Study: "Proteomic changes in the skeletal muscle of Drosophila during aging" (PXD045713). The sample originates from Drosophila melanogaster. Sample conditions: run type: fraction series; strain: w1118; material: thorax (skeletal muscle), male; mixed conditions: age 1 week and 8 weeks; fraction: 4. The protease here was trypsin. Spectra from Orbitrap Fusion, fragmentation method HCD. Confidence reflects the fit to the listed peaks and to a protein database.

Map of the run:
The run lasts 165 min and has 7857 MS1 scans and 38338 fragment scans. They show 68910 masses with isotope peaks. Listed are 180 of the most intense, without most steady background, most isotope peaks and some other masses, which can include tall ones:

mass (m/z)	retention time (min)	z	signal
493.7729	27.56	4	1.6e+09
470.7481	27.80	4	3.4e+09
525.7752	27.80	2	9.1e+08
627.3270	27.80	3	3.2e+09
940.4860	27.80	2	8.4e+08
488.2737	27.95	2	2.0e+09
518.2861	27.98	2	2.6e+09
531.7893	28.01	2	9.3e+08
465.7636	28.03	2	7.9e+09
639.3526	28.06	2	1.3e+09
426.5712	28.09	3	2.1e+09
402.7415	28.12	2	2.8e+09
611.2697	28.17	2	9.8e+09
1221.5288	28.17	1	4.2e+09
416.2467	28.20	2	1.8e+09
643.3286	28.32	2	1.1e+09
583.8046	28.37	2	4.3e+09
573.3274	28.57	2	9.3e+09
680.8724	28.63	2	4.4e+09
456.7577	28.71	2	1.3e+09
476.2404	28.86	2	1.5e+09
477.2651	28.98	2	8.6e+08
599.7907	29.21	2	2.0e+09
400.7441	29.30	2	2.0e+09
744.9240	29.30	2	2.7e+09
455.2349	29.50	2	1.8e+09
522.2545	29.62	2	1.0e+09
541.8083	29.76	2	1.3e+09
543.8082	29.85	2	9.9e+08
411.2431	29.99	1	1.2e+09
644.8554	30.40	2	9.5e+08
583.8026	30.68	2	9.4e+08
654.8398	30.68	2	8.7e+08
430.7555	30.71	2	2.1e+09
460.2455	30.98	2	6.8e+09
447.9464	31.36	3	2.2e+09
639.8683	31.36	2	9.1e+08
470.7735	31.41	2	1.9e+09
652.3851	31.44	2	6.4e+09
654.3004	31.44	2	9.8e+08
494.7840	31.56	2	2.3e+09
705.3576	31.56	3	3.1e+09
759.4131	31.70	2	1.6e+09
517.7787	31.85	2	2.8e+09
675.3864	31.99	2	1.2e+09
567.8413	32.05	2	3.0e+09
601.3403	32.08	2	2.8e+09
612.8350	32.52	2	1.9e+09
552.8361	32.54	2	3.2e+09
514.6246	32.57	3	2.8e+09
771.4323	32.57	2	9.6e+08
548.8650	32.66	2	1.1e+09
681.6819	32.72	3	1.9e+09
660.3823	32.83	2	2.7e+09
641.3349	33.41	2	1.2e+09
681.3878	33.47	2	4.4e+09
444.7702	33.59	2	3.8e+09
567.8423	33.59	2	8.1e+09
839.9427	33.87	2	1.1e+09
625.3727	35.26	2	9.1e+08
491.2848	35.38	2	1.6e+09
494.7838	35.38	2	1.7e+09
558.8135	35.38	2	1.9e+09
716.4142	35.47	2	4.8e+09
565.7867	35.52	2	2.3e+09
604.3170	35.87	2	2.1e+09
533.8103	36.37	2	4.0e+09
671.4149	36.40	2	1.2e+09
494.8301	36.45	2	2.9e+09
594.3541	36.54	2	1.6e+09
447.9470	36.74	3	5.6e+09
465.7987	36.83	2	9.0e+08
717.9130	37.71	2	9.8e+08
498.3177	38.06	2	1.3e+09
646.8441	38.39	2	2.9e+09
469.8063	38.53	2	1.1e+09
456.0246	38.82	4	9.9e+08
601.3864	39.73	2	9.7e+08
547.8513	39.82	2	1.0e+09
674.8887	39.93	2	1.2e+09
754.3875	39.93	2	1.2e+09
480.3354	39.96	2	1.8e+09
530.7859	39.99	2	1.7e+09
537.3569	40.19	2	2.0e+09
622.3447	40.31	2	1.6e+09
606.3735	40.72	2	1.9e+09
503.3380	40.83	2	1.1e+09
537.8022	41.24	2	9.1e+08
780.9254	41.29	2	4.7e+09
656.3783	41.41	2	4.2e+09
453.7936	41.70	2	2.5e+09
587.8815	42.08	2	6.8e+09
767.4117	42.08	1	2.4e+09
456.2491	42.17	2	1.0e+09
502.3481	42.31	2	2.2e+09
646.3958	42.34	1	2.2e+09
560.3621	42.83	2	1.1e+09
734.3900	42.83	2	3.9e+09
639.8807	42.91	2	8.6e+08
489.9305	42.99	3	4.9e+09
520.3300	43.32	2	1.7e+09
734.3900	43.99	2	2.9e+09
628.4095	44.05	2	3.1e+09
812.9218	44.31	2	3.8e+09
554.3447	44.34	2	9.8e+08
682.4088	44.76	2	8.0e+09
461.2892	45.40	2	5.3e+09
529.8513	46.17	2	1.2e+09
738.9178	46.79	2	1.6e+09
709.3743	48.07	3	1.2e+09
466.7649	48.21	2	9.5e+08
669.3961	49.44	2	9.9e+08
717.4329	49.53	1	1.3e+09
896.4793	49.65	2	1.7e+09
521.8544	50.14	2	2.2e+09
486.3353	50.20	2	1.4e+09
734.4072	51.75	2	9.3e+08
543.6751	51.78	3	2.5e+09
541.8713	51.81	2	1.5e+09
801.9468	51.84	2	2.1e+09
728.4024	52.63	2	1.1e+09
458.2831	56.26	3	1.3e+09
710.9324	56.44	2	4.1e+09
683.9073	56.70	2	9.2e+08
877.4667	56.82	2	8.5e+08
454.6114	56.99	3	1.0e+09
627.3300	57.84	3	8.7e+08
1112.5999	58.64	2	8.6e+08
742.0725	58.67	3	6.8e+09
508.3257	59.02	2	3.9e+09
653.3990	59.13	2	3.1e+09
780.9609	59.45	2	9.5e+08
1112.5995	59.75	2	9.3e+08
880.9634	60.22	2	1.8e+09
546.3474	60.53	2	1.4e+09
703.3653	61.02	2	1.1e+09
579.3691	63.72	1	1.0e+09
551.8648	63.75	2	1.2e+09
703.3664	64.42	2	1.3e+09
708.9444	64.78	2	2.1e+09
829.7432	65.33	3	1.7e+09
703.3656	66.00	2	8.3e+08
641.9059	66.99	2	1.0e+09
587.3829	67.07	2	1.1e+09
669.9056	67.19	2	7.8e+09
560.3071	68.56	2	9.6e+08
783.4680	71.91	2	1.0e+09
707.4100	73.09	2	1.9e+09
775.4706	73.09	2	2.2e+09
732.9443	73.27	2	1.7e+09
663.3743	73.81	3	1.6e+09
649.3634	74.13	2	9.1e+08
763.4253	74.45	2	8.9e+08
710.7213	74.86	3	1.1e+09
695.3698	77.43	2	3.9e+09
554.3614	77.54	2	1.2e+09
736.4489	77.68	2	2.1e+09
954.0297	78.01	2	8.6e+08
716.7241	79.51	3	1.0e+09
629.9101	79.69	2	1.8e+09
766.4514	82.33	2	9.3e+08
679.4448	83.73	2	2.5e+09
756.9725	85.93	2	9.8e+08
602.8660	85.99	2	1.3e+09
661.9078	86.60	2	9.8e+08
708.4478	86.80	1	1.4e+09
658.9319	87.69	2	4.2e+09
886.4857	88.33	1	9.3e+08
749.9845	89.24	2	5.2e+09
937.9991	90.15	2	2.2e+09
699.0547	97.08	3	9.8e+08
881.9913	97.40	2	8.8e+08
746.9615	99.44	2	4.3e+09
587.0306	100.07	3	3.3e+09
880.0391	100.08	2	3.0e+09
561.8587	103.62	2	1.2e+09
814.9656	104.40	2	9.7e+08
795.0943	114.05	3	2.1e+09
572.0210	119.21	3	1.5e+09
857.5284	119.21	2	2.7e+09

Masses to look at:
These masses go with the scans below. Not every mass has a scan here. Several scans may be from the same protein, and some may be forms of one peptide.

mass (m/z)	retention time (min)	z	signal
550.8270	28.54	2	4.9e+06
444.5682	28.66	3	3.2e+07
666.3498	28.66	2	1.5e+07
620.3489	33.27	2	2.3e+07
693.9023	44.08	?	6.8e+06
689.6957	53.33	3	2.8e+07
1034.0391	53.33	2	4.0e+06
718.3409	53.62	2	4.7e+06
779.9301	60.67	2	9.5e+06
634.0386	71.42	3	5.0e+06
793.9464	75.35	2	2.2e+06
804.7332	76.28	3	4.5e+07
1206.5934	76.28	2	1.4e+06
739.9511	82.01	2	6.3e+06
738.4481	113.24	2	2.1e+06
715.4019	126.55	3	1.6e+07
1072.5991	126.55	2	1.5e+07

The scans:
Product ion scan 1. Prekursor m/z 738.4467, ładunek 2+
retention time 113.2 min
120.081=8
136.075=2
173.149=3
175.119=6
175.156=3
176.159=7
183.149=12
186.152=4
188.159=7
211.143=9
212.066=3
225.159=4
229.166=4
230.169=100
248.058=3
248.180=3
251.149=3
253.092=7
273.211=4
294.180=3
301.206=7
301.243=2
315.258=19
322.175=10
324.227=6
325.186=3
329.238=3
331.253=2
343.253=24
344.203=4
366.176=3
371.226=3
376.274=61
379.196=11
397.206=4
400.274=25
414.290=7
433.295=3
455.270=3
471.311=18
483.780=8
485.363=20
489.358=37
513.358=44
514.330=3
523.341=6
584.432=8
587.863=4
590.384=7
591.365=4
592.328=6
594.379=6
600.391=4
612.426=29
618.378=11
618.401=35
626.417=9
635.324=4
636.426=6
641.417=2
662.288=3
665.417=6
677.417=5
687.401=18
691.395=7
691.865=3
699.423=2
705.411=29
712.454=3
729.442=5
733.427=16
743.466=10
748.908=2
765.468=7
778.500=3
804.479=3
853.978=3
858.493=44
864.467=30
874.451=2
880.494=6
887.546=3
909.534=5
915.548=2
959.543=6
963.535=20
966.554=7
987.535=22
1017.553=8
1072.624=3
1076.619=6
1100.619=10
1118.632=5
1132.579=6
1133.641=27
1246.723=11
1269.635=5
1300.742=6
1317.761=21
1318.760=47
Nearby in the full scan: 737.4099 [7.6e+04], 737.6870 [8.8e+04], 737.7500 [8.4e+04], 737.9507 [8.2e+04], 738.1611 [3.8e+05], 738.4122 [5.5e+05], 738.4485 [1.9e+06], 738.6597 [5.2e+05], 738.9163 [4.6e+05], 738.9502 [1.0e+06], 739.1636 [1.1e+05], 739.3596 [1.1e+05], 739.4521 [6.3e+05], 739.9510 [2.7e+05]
Peak labels:
376.274: y1
489.358: y2
618.401: y3
733.427: y4
864.467: y5
963.535: y6
1076.619: y7
1133.641: y8
343.253: b1
400.274: b2
513.358: b3
612.426: b4
743.466: b5
858.493: b6
987.535: b7
1100.619: b8
600.391: y3-H2O
315.258: a1
485.363: a3
584.432: a4
959.543: a7
1072.624: a8
729.442: precursor-H2O²⁺
230.169: tag ion
Match: (tmt)-LGLVMDELK(tmt), 99%

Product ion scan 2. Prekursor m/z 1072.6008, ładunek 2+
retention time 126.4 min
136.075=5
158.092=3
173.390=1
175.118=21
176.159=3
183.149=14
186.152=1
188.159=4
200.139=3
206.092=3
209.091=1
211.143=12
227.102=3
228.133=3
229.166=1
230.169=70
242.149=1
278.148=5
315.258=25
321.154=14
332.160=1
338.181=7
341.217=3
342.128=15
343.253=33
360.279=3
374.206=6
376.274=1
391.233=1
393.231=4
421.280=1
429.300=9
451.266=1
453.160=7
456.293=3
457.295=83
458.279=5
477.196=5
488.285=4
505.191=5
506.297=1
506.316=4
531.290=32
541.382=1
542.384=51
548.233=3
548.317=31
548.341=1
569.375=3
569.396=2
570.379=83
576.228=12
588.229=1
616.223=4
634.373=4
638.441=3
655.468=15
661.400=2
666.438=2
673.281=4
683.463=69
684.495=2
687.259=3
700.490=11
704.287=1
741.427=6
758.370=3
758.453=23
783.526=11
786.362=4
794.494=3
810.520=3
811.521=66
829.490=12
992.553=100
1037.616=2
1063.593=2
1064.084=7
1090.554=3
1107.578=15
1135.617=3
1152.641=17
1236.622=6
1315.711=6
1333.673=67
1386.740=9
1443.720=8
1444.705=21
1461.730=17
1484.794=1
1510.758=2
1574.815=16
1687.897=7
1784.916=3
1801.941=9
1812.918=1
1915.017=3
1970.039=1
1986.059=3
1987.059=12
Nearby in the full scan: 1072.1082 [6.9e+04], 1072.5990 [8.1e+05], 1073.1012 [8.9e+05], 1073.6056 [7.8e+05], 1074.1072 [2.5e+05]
Peak labels:
175.118: y1
338.181: y2
451.266: y3
548.317: y4
661.400: y5
758.453: y6
829.490: y7
992.553: y8
1107.578: y9
1236.622: y10
1333.673: y11
1461.730: y12
1574.815: y13
1687.897: y14
1801.941: y15
343.253: b1
457.295: b2
570.379: b3
683.463: b4
811.521: b5
1037.616: b7
1152.641: b8
1315.711: b9
1386.740: b10
158.092: y1-NH3
321.154: y2-NH3
531.290: y4-NH3
741.427: y6-NH3
1090.554: y9-NH3
1443.720: y12-H2O
1444.705: y12-NH3
1784.916: y15-NH3
666.438: b4-NH3
794.494: b5-NH3
1135.617: b8-NH3
315.258: a1
429.300: a2
542.384: a3
655.468: a4
783.526: a5
1063.593: precursor-H2O²⁺
1064.084: precursor-NH3²⁺
183.149: internal PI-CO
200.139: internal NL-CO
209.091: internal PE-H2O
211.143: internal PI
227.102: internal PE
228.133: internal NL
242.149: internal IQ
332.160: internal YAP
341.217: internal NLI
342.128: internal PED
374.206: internal PIY
421.280: internal PIPI
505.191: internal PEDY
576.228: internal PEDYA
673.281: internal PEDYAP
136.075: imm. Y
230.169: tag ion
Match: (tmt)-LNLIQPEDYAPIPIYR, 99%

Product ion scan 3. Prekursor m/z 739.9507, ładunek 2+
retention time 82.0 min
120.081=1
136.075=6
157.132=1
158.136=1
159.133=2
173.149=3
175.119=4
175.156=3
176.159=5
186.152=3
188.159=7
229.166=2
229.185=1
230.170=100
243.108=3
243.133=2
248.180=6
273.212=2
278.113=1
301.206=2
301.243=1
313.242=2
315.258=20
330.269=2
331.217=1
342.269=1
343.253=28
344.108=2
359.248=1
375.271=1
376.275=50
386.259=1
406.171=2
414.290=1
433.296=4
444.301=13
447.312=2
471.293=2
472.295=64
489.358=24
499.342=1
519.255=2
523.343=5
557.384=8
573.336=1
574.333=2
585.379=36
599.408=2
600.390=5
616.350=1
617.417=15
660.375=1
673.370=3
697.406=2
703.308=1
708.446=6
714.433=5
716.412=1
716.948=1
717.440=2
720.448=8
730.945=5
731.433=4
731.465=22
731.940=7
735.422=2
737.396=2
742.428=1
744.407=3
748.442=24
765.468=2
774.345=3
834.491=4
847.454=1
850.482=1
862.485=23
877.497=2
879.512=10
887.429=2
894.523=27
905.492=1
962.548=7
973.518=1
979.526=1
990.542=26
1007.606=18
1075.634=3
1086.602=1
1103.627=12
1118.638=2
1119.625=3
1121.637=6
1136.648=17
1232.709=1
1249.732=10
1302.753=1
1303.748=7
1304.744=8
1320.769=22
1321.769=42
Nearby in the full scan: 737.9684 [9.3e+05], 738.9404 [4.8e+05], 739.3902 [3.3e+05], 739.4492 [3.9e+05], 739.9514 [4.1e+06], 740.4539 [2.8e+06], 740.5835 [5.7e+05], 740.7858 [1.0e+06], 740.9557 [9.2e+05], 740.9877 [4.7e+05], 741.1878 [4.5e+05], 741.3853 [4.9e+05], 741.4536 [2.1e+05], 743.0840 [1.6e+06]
Peak labels:
376.275: y1
489.358: y2
617.417: y3
731.465: y4
894.523: y5
1007.606: y6
1136.648: y7
343.253: b1
472.295: b2
585.379: b3
748.442: b4
862.485: b5
990.542: b6
1103.627: b7
359.248: y1-NH3
599.408: y3-H2O
600.390: y3-NH3
714.433: y4-NH3
877.497: y5-NH3
1118.638: y7-H2O
1119.625: y7-NH3
973.518: b6-NH3
1086.602: b7-NH3
315.258: a1
444.301: a2
557.384: a3
720.448: a4
834.491: a5
962.548: a6
1075.634: a7
730.945: precursor-H2O²⁺
731.433: precursor-NH3²⁺
243.108: internal NQ
243.133: internal EL
278.113: internal YN
406.171: internal YNQ
519.255: internal LYNQ
136.075: imm. Y
230.170: tag ion
731.940: precursor-NH3²⁺ iso1
Match: (tmt)-LELYNQLK(tmt), 99%

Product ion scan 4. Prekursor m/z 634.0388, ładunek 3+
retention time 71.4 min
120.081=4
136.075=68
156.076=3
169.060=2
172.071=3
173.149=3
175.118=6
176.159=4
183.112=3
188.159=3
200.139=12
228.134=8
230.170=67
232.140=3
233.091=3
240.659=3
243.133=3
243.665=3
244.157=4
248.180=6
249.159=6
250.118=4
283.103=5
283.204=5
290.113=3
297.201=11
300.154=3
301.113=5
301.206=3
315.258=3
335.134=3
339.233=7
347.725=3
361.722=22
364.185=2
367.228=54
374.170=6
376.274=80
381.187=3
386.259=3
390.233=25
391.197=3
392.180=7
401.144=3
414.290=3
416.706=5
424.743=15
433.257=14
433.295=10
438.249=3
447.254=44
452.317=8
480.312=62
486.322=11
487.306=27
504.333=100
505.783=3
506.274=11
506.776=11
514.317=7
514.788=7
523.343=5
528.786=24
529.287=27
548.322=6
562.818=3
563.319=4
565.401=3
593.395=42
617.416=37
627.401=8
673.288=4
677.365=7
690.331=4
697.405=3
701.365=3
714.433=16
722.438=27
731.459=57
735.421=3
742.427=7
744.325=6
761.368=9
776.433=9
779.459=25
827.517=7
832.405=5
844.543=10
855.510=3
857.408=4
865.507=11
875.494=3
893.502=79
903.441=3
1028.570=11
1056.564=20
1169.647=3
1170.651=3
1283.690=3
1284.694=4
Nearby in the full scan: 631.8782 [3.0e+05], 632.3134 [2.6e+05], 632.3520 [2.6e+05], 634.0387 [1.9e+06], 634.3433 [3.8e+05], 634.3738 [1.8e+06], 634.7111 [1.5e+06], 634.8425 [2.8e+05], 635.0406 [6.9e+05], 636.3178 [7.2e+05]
Peak labels:
376.274: y1
504.333: y2
617.416: y3
731.459: y4
844.543: y5
367.228: b1
480.312: b2
240.659: b2²⁺
593.395: b3
297.201: b3²⁺
722.438: b4
361.722: b4²⁺
779.459: b5
390.233: b5²⁺
893.502: b6
447.254: b6²⁺
1056.564: b7
528.786: b7²⁺
1169.647: b8
1283.690: b9
486.322: y2-H2O
487.306: y2-NH3
244.157: y2-NH3²⁺
714.433: y4-NH3
827.517: y5-NH3
875.494: b6-H2O
438.249: b6-H2O²⁺
339.233: a1
452.317: a2
565.401: a3
865.507: a6
1028.570: a7
172.071: internal GN
200.139: internal LN-CO
228.134: internal LN
243.133: internal LE
283.103: internal EGN-H2O
300.154: internal LEG
301.113: internal EGN
335.134: internal GNY
391.197: internal NYL
136.075: imm. Y
230.170: tag ion
529.287: b7²⁺ iso1
1170.651: b8 iso1
1284.694: b9 iso1
Match: (tmt)-HILEGNYLNIQK(tmt), 99%

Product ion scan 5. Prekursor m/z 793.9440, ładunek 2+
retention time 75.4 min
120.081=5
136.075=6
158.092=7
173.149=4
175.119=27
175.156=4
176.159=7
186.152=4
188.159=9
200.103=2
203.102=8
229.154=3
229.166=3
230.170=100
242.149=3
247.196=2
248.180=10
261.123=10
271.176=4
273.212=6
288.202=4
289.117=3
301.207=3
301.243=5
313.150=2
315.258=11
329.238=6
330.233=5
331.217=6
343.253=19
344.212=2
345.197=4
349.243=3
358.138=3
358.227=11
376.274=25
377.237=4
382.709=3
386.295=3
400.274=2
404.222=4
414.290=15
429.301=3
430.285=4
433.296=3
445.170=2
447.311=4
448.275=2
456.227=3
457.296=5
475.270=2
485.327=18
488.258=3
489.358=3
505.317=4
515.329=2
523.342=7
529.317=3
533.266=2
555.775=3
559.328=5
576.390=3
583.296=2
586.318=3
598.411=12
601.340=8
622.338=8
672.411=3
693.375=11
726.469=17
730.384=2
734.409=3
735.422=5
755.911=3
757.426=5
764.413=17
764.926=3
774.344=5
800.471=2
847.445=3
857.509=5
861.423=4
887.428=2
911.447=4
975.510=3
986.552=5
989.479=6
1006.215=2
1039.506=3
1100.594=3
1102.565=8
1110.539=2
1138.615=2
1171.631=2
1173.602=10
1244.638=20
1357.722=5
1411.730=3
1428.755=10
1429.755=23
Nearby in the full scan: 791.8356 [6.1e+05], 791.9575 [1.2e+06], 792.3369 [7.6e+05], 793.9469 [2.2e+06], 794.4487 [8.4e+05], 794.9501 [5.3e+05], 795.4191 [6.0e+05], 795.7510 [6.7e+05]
Peak labels:
175.119: y1
288.202: y2
601.340: y5
730.384: y6
861.423: y7
989.479: y8
1102.565: y9
1173.602: y10
1244.638: y11
343.253: b1
414.290: b2
485.327: b3
598.411: b4
726.469: b5
857.509: b6
986.552: b7
1100.594: b8
1171.631: b9
158.092: y1-NH3
271.176: y2-NH3
315.258: a1
386.295: a2
230.170: tag ion
Match: (tmt)-LAALQMENAQLR, 99%

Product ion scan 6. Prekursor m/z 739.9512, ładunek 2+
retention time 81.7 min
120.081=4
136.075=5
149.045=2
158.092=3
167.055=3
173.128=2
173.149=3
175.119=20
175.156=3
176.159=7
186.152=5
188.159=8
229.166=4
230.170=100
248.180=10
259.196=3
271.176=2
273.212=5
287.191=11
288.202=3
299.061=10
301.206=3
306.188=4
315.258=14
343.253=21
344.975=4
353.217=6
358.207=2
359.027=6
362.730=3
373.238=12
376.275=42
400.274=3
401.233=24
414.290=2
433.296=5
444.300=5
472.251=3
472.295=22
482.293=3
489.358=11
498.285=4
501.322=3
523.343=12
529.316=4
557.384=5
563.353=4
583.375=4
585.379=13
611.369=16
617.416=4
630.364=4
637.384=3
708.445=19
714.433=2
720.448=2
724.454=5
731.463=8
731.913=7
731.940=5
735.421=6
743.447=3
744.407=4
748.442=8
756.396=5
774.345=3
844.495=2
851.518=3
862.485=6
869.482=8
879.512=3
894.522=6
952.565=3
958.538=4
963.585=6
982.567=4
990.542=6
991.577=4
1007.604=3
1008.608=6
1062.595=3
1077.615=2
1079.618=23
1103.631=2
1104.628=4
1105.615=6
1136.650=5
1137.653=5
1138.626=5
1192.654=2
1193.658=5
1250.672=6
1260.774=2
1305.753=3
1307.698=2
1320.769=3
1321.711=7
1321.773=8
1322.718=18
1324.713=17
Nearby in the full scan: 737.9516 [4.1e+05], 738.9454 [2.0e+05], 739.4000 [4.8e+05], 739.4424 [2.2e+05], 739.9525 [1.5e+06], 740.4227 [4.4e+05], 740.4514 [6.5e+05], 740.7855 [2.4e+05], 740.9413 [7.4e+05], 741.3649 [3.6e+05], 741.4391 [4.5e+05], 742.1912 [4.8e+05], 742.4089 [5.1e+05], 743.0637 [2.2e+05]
Same precursor as scan 3 and at about the same time. The peaks in common include that scan's b7, y1, y2, y3, y4, y5, y6 and y7.
Peak labels:
376.275: y1
489.358: y2
617.416: y3
731.463: y4
894.522: y5
1007.604: y6
1136.650: y7
343.253: b1
472.295: b2
585.379: b3
748.442: b4
862.485: b5
990.542: b6
1103.631: b7
714.433: y4-NH3
315.258: a1
444.300: a2
557.384: a3
720.448: a4
136.075: imm. Y
230.170: tag ion
1137.653: y7 iso1
Match: (tmt)-LELYNQLK(tmt), 99%

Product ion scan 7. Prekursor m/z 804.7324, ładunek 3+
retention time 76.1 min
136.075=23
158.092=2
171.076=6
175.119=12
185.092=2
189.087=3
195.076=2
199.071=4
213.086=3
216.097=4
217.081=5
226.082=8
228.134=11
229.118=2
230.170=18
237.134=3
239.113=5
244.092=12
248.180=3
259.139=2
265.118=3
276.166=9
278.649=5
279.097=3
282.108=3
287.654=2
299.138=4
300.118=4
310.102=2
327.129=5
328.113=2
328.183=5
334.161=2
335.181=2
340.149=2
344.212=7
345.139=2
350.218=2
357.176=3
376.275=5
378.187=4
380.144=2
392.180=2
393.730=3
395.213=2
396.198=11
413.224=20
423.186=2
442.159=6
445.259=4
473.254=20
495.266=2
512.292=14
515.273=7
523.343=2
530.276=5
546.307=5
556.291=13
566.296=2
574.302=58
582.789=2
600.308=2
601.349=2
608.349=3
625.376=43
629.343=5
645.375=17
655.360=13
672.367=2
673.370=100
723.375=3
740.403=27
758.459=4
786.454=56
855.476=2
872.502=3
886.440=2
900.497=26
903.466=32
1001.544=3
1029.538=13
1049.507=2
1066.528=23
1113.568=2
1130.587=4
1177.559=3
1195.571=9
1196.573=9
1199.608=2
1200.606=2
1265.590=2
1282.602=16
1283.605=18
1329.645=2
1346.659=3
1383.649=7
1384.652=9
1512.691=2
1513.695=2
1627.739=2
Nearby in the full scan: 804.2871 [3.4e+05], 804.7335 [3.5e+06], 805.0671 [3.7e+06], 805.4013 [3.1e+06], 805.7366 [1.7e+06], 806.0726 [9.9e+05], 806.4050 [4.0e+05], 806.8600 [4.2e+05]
Peak labels:
175.119: y1
276.166: y2
413.224: y3
512.292: y4
625.376: y5
740.403: y6
903.466: y7
1066.528: y8
1195.571: y9
1282.602: y10
1383.649: y11
1512.691: y12
344.212: b1
473.254: b2
574.302: b3
673.370: b4
786.454: b5
900.497: b6
1029.538: b7
1130.587: b8
1346.659: b10
158.092: y1-NH3
259.139: y2-NH3
395.213: y3-H2O
396.198: y3-NH3
495.266: y4-NH3
608.349: y5-NH3
723.375: y6-NH3
886.440: y7-NH3
1049.507: y8-NH3
1177.559: y9-H2O
556.291: b3-H2O
655.360: b4-H2O
1113.568: b8-NH3
1199.608: b9-H2O
1329.645: b10-NH3
445.259: a2
546.307: a3
645.375: a4
758.459: a5
872.502: a6
1001.544: a7
171.076: internal TS-H2O
189.087: internal TS
199.071: internal SE-H2O
216.097: internal NE-CO
217.081: internal SE
226.082: internal NE-H2O
228.134: internal LN
229.118: internal DL
237.134: internal VH
239.113: internal HT
244.092: internal NE
279.097: internal YD
327.129: internal NET-H2O
328.183: internal DLV
345.139: internal NET
350.218: internal LVH
357.176: internal LNE
380.144: internal SEY
392.180: internal YDL
442.159: internal YYD
136.075: imm. Y
230.170: tag ion
1196.573: y9 iso1
1200.606: b9-H2O iso1
1283.605: y10 iso1
1384.652: y11 iso1
1513.695: y12 iso1
Match: (tmt)-NETVLNETSEYYDLVHTR, 99%

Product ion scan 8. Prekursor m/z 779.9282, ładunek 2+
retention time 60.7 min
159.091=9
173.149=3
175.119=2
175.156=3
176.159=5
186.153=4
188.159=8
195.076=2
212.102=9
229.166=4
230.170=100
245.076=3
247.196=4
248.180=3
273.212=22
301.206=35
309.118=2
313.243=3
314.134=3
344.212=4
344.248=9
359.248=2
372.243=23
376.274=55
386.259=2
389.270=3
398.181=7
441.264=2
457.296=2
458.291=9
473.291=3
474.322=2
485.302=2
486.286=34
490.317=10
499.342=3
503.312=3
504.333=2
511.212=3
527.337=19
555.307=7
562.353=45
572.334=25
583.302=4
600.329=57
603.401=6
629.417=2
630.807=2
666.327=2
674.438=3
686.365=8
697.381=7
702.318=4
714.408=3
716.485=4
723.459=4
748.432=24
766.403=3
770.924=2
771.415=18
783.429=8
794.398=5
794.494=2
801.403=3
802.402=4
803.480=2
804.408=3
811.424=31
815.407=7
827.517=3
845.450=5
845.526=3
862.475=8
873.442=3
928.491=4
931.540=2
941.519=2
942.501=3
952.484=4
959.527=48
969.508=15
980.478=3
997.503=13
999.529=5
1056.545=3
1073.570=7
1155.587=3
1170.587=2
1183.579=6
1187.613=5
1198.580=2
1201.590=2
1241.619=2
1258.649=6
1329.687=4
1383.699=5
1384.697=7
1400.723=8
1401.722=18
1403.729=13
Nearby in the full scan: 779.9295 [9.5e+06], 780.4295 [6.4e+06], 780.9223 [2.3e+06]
Peak labels:
376.274: y1
562.353: y2
748.432: y3
862.475: y4
959.527: y5
1073.570: y6
1187.613: y7
1258.649: y8
301.206: b1
372.243: b2
486.286: b3
600.329: b4
697.381: b5
811.424: b6
997.503: b7
1183.579: b8
359.248: y1-NH3
845.450: y4-NH3
942.501: y5-NH3
1056.545: y6-NH3
1170.587: y7-NH3
1241.619: y8-NH3
583.302: b4-NH3
794.398: b6-NH3
980.478: b7-NH3
273.212: a1
344.248: a2
458.291: a3
572.334: a4
783.429: a6
969.508: a7
1155.587: a8
770.924: precursor-H2O²⁺
771.415: precursor-NH3²⁺
212.102: internal NP
398.181: internal PNW
159.091: imm. W
230.170: tag ion
Match: (tmt)-AANNPNWWK(tmt), 99%

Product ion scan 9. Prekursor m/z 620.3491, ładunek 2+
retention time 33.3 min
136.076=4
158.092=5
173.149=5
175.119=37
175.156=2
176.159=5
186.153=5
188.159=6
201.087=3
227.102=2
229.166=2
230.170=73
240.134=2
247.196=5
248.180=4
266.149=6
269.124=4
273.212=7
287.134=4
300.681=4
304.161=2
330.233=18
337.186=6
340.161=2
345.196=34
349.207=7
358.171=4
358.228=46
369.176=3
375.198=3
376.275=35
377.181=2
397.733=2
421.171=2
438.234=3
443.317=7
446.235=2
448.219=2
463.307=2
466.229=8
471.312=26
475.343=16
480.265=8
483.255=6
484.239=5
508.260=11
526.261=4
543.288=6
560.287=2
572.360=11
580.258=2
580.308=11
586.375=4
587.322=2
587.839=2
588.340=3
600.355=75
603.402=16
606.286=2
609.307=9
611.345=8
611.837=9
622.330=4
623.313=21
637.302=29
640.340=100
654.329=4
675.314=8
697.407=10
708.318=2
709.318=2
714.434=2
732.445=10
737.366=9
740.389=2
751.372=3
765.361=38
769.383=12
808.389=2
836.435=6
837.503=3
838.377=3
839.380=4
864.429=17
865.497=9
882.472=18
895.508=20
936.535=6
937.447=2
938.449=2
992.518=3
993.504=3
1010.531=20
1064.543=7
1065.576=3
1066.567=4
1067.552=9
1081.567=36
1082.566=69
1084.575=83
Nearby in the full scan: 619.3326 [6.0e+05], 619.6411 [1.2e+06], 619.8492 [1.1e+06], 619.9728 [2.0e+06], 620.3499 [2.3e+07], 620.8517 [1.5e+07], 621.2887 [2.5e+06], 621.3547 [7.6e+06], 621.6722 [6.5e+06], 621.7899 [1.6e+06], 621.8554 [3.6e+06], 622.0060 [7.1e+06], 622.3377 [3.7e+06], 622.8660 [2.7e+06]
Peak labels:
175.119: y1
304.161: y2
375.198: y3
446.235: y4
543.288: y5
640.340: y6
769.383: y7
882.472: y8
358.228: b1
471.312: b2
600.355: b3
697.407: b4
865.497: b6
936.535: b7
1065.576: b8
158.092: y1-NH3
287.134: y2-NH3
358.171: y3-NH3
526.261: y5-NH3
622.330: y6-H2O
623.313: y6-NH3
751.372: y7-H2O
330.233: a1
443.317: a2
572.360: a3
837.503: a6
611.345: precursor-H2O²⁺
611.837: precursor-NH3²⁺
240.134: internal PAA
266.149: internal PPA
337.186: internal PPAA
369.176: internal PAAE
466.229: internal PPAAE
230.170: tag ion
Match: (tmt)-QIEPPAAER, 99%

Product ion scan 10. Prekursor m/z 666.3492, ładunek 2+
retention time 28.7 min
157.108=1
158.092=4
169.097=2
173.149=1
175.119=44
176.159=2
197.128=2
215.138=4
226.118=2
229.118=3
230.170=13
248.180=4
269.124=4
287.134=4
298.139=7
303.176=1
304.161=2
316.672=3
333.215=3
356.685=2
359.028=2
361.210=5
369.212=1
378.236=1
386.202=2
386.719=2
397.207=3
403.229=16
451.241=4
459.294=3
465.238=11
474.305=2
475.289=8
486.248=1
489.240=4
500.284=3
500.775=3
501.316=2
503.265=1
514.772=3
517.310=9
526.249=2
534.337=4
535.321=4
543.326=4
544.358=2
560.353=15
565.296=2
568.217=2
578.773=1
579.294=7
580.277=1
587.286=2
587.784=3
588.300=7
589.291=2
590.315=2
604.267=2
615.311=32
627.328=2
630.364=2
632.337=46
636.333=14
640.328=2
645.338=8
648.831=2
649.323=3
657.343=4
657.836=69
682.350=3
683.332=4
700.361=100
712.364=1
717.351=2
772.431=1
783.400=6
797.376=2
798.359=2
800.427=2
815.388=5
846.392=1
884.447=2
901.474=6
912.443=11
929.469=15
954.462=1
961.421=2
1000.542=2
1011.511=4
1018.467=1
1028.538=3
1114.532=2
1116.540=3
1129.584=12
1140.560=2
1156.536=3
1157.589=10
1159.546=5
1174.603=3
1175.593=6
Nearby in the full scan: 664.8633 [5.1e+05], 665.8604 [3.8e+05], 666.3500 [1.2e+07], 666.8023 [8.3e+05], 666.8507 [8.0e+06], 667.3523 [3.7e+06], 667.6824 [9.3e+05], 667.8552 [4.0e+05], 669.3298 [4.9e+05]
Peak labels:
175.119: y1
304.161: y2
403.229: y3
700.361: y6
815.388: y7
486.248: y8²⁺
361.210: b1
517.310: b2
632.337: b3
800.427: b5
929.469: b6
465.238: b6²⁺
1028.538: b7
514.772: b7²⁺
1157.589: b8
579.294: b8²⁺
157.108: y1-H2O
158.092: y1-NH3
287.134: y2-NH3
386.202: y3-NH3
682.350: y6-H2O
683.332: y6-NH3
797.376: y7-H2O
798.359: y7-NH3
954.462: y8-NH3
500.284: b2-NH3
615.311: b3-NH3
712.364: b4-NH3
356.685: b4-NH3²⁺
783.400: b5-NH3
912.443: b6-NH3
1011.511: b7-NH3
1140.560: b8-NH3
333.215: a1
772.431: a5
901.474: a6
1000.542: a7
1129.584: a8
657.343: precursor-H2O²⁺
657.836: precursor-NH3²⁺
169.097: internal PA
229.118: internal EV
298.139: internal PAE
397.207: internal PAEV
526.249: internal PAEVE
230.170: tag ion
Match: (tmt)-MRDPAEVER, 99%

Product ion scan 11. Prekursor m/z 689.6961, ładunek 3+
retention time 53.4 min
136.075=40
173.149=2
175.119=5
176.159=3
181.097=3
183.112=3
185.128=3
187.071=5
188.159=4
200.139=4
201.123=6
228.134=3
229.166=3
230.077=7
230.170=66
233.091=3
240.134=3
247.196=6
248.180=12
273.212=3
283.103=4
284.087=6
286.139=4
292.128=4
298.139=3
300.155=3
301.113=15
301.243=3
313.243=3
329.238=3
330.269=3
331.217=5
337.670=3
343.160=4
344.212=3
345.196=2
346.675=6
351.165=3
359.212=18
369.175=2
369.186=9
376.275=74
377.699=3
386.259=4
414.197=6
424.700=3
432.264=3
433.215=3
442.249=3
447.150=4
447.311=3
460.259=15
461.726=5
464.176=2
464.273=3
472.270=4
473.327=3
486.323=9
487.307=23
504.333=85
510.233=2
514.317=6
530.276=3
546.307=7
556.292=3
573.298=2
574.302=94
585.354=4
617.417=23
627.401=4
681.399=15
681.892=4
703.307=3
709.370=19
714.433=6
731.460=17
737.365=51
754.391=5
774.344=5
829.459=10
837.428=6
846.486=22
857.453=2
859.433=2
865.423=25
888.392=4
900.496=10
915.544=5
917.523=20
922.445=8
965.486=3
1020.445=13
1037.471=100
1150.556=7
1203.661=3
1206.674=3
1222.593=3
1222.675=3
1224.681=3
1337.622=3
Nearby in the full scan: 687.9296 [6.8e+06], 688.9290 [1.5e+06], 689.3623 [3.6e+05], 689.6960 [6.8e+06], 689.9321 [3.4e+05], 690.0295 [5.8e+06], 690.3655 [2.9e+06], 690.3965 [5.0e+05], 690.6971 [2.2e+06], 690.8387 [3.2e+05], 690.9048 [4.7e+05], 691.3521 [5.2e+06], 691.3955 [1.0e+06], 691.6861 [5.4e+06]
Peak labels:
376.275: y1
504.333: y2
617.417: y3
731.460: y4
846.486: y5
917.523: y6
359.212: b1
460.259: b2
574.302: b3
737.365: b4
865.423: b5
922.445: b6
1037.471: b7
1150.556: b8
486.323: y2-H2O
487.307: y2-NH3
714.433: y4-NH3
829.459: y5-NH3
900.496: y6-NH3
442.249: b2-H2O
556.292: b3-H2O
1020.445: b7-NH3
331.217: a1
432.264: a2
546.307: a3
709.370: a4
837.428: a5
185.128: internal IA
187.071: internal AD
200.139: internal NL-CO
228.134: internal NL
230.077: internal DN
286.139: internal GDI
292.128: internal YQ
300.155: internal DIA
301.113: internal QGD
343.160: internal DNL
414.197: internal QGDI
464.176: internal YQGD
136.075: imm. Y
230.170: tag ion
Match: (tmt)-ETNYQGDIADNLQK(tmt), 99%

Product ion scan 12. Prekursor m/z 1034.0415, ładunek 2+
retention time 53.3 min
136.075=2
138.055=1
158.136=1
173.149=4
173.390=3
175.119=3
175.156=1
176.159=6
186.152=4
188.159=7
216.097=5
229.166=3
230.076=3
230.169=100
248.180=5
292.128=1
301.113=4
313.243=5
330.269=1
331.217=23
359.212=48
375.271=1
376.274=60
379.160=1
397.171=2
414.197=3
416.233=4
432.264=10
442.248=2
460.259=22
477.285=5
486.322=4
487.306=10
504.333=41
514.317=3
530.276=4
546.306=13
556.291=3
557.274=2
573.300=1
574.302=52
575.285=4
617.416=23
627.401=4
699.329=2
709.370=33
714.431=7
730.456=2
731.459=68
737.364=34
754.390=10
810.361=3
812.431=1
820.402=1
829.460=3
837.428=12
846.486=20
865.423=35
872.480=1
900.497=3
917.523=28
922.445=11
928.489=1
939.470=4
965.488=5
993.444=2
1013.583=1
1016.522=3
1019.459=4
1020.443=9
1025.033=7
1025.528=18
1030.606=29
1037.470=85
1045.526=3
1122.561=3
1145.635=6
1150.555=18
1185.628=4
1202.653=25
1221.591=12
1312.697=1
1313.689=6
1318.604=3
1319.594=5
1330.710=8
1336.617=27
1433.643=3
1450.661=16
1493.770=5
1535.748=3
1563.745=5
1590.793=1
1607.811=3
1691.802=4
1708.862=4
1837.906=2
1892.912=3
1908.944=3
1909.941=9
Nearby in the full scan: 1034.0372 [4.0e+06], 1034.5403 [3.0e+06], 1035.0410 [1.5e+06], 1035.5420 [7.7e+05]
Same neutral mass as scan 11, in a different charge state and at about the same time. Shared peaks include scan 11's b7, b8, y1, y2, y3, y4, y5 and y6.
Peak labels:
376.274: y1
504.333: y2
617.416: y3
731.459: y4
846.486: y5
917.523: y6
1030.606: y7
1145.635: y8
1202.653: y9
1330.710: y10
1493.770: y11
1607.811: y12
1708.862: y13
359.212: b1
460.259: b2
574.302: b3
737.364: b4
865.423: b5
922.445: b6
1037.470: b7
1150.555: b8
1221.591: b9
1336.617: b10
1450.661: b11
1563.745: b12
1691.802: b13
486.322: y2-H2O
487.306: y2-NH3
714.431: y4-NH3
829.460: y5-NH3
900.497: y6-NH3
1013.583: y7-NH3
1185.628: y9-NH3
1312.697: y10-H2O
1313.689: y10-NH3
1590.793: y12-NH3
442.248: b2-H2O
556.291: b3-H2O
557.274: b3-NH3
1019.459: b7-H2O
1020.443: b7-NH3
1318.604: b10-H2O
1319.594: b10-NH3
1433.643: b11-NH3
331.217: a1
432.264: a2
546.306: a3
709.370: a4
837.428: a5
1122.561: a8
1535.748: a12
1025.033: precursor-H2O²⁺
1025.528: precursor-NH3²⁺
216.097: internal TN
230.076: internal DN
292.128: internal YQ
301.113: internal QGD
379.160: internal TNY
414.197: internal QGDI
136.075: imm. Y
230.169: tag ion
Match: (tmt)-ETNYQGDIADNLQK(tmt), 99%

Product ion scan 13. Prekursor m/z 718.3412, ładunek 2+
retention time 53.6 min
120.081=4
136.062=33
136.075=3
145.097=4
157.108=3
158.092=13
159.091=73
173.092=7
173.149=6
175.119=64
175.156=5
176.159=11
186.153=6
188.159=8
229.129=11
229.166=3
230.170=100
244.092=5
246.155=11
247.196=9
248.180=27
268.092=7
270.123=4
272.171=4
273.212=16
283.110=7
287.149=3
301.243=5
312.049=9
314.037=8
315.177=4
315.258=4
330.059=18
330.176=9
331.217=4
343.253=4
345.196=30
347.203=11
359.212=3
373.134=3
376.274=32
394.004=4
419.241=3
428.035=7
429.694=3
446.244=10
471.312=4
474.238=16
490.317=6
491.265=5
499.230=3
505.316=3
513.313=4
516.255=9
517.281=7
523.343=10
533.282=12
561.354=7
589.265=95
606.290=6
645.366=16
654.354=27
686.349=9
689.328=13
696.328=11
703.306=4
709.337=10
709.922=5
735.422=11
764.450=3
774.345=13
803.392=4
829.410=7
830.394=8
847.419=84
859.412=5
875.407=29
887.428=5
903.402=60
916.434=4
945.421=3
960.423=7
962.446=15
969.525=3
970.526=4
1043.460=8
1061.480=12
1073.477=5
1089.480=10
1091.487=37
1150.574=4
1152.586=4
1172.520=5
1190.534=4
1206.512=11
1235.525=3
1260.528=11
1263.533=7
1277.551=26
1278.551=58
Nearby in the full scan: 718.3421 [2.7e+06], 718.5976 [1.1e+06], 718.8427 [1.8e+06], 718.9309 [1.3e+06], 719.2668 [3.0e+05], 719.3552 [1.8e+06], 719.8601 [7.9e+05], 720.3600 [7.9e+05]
Peak labels:
175.119: y1
246.155: y2
347.203: y3
533.282: y4
847.419: y6
962.446: y7
1091.487: y8
345.196: b1
474.238: b2
589.265: b3
903.402: b5
1089.480: b6
1190.534: b7
157.108: y1-H2O
158.092: y1-NH3
229.129: y2-NH3
330.176: y3-NH3
516.255: y4-NH3
829.410: y6-H2O
830.394: y6-NH3
945.421: y7-NH3
1073.477: y8-H2O
1172.520: b7-H2O
446.244: a2
875.407: a5
1061.480: a6
709.337: precursor-H2O²⁺
145.097: internal TA-CO
173.092: internal TA
244.092: internal DQ
373.134: internal EDQ
159.091: imm. W
230.170: tag ion
Match: (tmt)-DEDQWWTAR, 99%

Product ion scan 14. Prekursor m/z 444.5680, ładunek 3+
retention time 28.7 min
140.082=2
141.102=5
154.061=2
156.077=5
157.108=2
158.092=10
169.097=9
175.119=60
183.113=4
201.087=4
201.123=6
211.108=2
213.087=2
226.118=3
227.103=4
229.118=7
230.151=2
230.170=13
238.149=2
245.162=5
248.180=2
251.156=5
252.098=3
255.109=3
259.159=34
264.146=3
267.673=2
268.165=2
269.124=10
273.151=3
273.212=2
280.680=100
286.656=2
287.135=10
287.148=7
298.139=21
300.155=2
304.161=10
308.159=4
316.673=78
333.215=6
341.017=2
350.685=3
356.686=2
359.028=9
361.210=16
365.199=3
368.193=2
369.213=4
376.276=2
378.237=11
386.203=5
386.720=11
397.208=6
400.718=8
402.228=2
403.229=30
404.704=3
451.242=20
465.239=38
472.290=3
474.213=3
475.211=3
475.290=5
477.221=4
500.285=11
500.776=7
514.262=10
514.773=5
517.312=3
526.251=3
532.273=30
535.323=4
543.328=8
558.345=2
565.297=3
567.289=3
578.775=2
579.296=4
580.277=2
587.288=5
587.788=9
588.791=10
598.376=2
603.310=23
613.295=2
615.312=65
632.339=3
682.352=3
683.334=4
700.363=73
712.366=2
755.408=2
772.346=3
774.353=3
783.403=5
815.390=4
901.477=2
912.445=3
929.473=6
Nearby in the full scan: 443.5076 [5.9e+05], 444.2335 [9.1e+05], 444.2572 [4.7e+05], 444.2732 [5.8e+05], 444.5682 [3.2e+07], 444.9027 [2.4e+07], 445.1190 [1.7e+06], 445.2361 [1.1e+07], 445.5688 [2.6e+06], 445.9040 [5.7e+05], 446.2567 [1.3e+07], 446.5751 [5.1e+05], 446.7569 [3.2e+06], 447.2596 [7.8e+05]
The same neutral mass as scan 10, at another charge and at about the same time. Recurring here: that scan's b6²⁺, b7²⁺, b8²⁺, y1, y2, y3, y6 and y7.
Peak labels:
175.119: y1
304.161: y2
403.229: y3
532.273: y4
603.310: y5
700.363: y6
350.685: y6²⁺
815.390: y7
361.210: b1
517.312: b2
259.159: b2²⁺
632.339: b3
316.673: b3²⁺
365.199: b4²⁺
400.718: b5²⁺
929.473: b6
465.239: b6²⁺
514.773: b7²⁺
579.296: b8²⁺
157.108: y1-H2O
158.092: y1-NH3
287.135: y2-NH3
386.203: y3-NH3
514.262: y4-H2O
682.352: y6-H2O
683.334: y6-NH3
500.285: b2-NH3
615.312: b3-NH3
308.159: b3-NH3²⁺
712.366: b4-NH3
356.686: b4-NH3²⁺
783.403: b5-NH3
912.445: b6-NH3
333.215: a1
901.477: a6
141.102: internal PA-CO
169.097: internal PA
201.087: internal AE
201.123: internal EV-CO
211.108: internal EV-H2O
213.087: internal DP
229.118: internal EV
298.139: internal PAE
300.155: internal AEV
397.208: internal PAEV
526.251: internal PAEVE
230.170: tag ion
Match: (tmt)-MRDPAEVER, 99%

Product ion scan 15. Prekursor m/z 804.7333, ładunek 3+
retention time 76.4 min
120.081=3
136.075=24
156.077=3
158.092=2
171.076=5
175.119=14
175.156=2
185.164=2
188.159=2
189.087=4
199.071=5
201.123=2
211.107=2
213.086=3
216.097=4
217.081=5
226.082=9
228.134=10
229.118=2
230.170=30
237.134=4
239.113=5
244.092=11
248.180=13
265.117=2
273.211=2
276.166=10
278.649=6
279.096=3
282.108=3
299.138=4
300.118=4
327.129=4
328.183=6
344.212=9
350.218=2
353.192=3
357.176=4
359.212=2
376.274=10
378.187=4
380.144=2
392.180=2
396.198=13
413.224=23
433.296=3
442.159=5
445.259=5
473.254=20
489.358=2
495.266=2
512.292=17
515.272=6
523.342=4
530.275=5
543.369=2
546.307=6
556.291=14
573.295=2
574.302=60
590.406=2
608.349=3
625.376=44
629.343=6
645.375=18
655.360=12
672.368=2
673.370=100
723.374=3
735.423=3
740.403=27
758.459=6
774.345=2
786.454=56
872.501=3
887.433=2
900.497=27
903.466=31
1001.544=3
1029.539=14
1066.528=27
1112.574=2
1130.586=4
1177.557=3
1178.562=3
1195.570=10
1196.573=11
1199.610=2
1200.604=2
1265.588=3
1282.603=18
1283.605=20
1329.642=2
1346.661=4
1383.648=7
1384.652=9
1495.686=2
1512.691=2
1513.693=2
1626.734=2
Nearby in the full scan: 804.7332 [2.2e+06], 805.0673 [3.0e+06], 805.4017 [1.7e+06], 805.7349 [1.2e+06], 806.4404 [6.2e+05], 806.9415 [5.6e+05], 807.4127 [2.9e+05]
The same precursor as scan 7 and at about the same time. Recurring here: that scan's y5, y6, y7, y8, y9, y10, y11 and y12.
Peak labels:
175.119: y1
276.166: y2
413.224: y3
512.292: y4
625.376: y5
740.403: y6
903.466: y7
1066.528: y8
1195.570: y9
1282.603: y10
1383.648: y11
1512.691: y12
1626.734: y13
344.212: b1
473.254: b2
574.302: b3
673.370: b4
786.454: b5
900.497: b6
1029.539: b7
1130.586: b8
1346.661: b10
158.092: y1-NH3
396.198: y3-NH3
495.266: y4-NH3
608.349: y5-NH3
723.374: y6-NH3
1177.557: y9-H2O
556.291: b3-H2O
655.360: b4-H2O
1112.574: b8-H2O
1199.610: b9-H2O
1329.642: b10-NH3
445.259: a2
546.307: a3
645.375: a4
758.459: a5
872.501: a6
1001.544: a7
171.076: internal TS-H2O
189.087: internal TS
199.071: internal SE-H2O
201.123: internal TV
216.097: internal NE-CO
217.081: internal SE
226.082: internal NE-H2O
228.134: internal LN
229.118: internal DL
237.134: internal VH
239.113: internal HT
244.092: internal NE
279.096: internal YD
328.183: internal DLV
350.218: internal LVH
357.176: internal LNE
380.144: internal SEY
392.180: internal YDL
442.159: internal YYD
136.075: imm. Y
230.170: tag ion
1178.562: y9-H2O iso1
1196.573: y9 iso1
1200.604: b9-H2O iso1
1283.605: y10 iso1
1384.652: y11 iso1
1513.693: y12 iso1
Match: (tmt)-NETVLNETSEYYDLVHTR, 99%

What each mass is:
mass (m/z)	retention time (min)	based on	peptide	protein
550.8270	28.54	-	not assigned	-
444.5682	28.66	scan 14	(tmt)-MRDPAEVER	cN-IIIB
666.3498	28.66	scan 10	(tmt)-MRDPAEVER	cN-IIIB
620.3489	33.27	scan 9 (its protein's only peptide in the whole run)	(tmt)-QIEPPAAER	moody (rests on one peptide)
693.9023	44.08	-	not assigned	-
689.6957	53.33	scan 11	(tmt)-ETNYQGDIADNLQK(tmt)	Ipo9
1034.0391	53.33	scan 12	(tmt)-ETNYQGDIADNLQK(tmt)	Ipo9
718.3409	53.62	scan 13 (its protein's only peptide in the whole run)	(tmt)-DEDQWWTAR	Crk (rests on one peptide)
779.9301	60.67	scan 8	(tmt)-AANNPNWWK(tmt)	Ipo9
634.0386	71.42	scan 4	(tmt)-HILEGNYLNIQK(tmt)	GM17572p (C4IXV9)
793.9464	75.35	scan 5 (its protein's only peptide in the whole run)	(tmt)-LAALQMENAQLR	Nin (rests on one peptide)
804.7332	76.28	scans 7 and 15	(tmt)-NETVLNETSEYYDLVHTR	cN-IIIB
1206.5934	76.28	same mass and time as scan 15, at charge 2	(tmt)-NETVLNETSEYYDLVHTR	cN-IIIB
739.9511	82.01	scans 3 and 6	(tmt)-LELYNQLK(tmt)	GM13341p (Q9VNH2)
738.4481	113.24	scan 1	(tmt)-LGLVMDELK(tmt)	GM13341p (Q9VNH2)
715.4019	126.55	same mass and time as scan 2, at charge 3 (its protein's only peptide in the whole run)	(tmt)-LNLIQPEDYAPIPIYR	Bckdha (rests on one peptide)
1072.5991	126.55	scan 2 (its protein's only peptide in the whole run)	(tmt)-LNLIQPEDYAPIPIYR	Bckdha (rests on one peptide)

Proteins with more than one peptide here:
- Scans 1, 3 and 6: 2 peptides of GM13341p (Dmel\CG2100, Q9VNH2). These scans cover residues 401-408 and 432-440 of its 477 residues.
- Scans 7, 10, 14 and 15: 2 peptides of 7-methylguanosine phosphate-specific 5'-nucleotidase (cN-IIIB, Q9W197). These scans cover residues 29-37 and 220-237 of its 319 residues.
- Scans 8, 11 and 12: 2 peptides of Importin-9 (Ipo9, Q9VGP4). These scans cover residues 431-439 and 972-985 of its 1018 residues.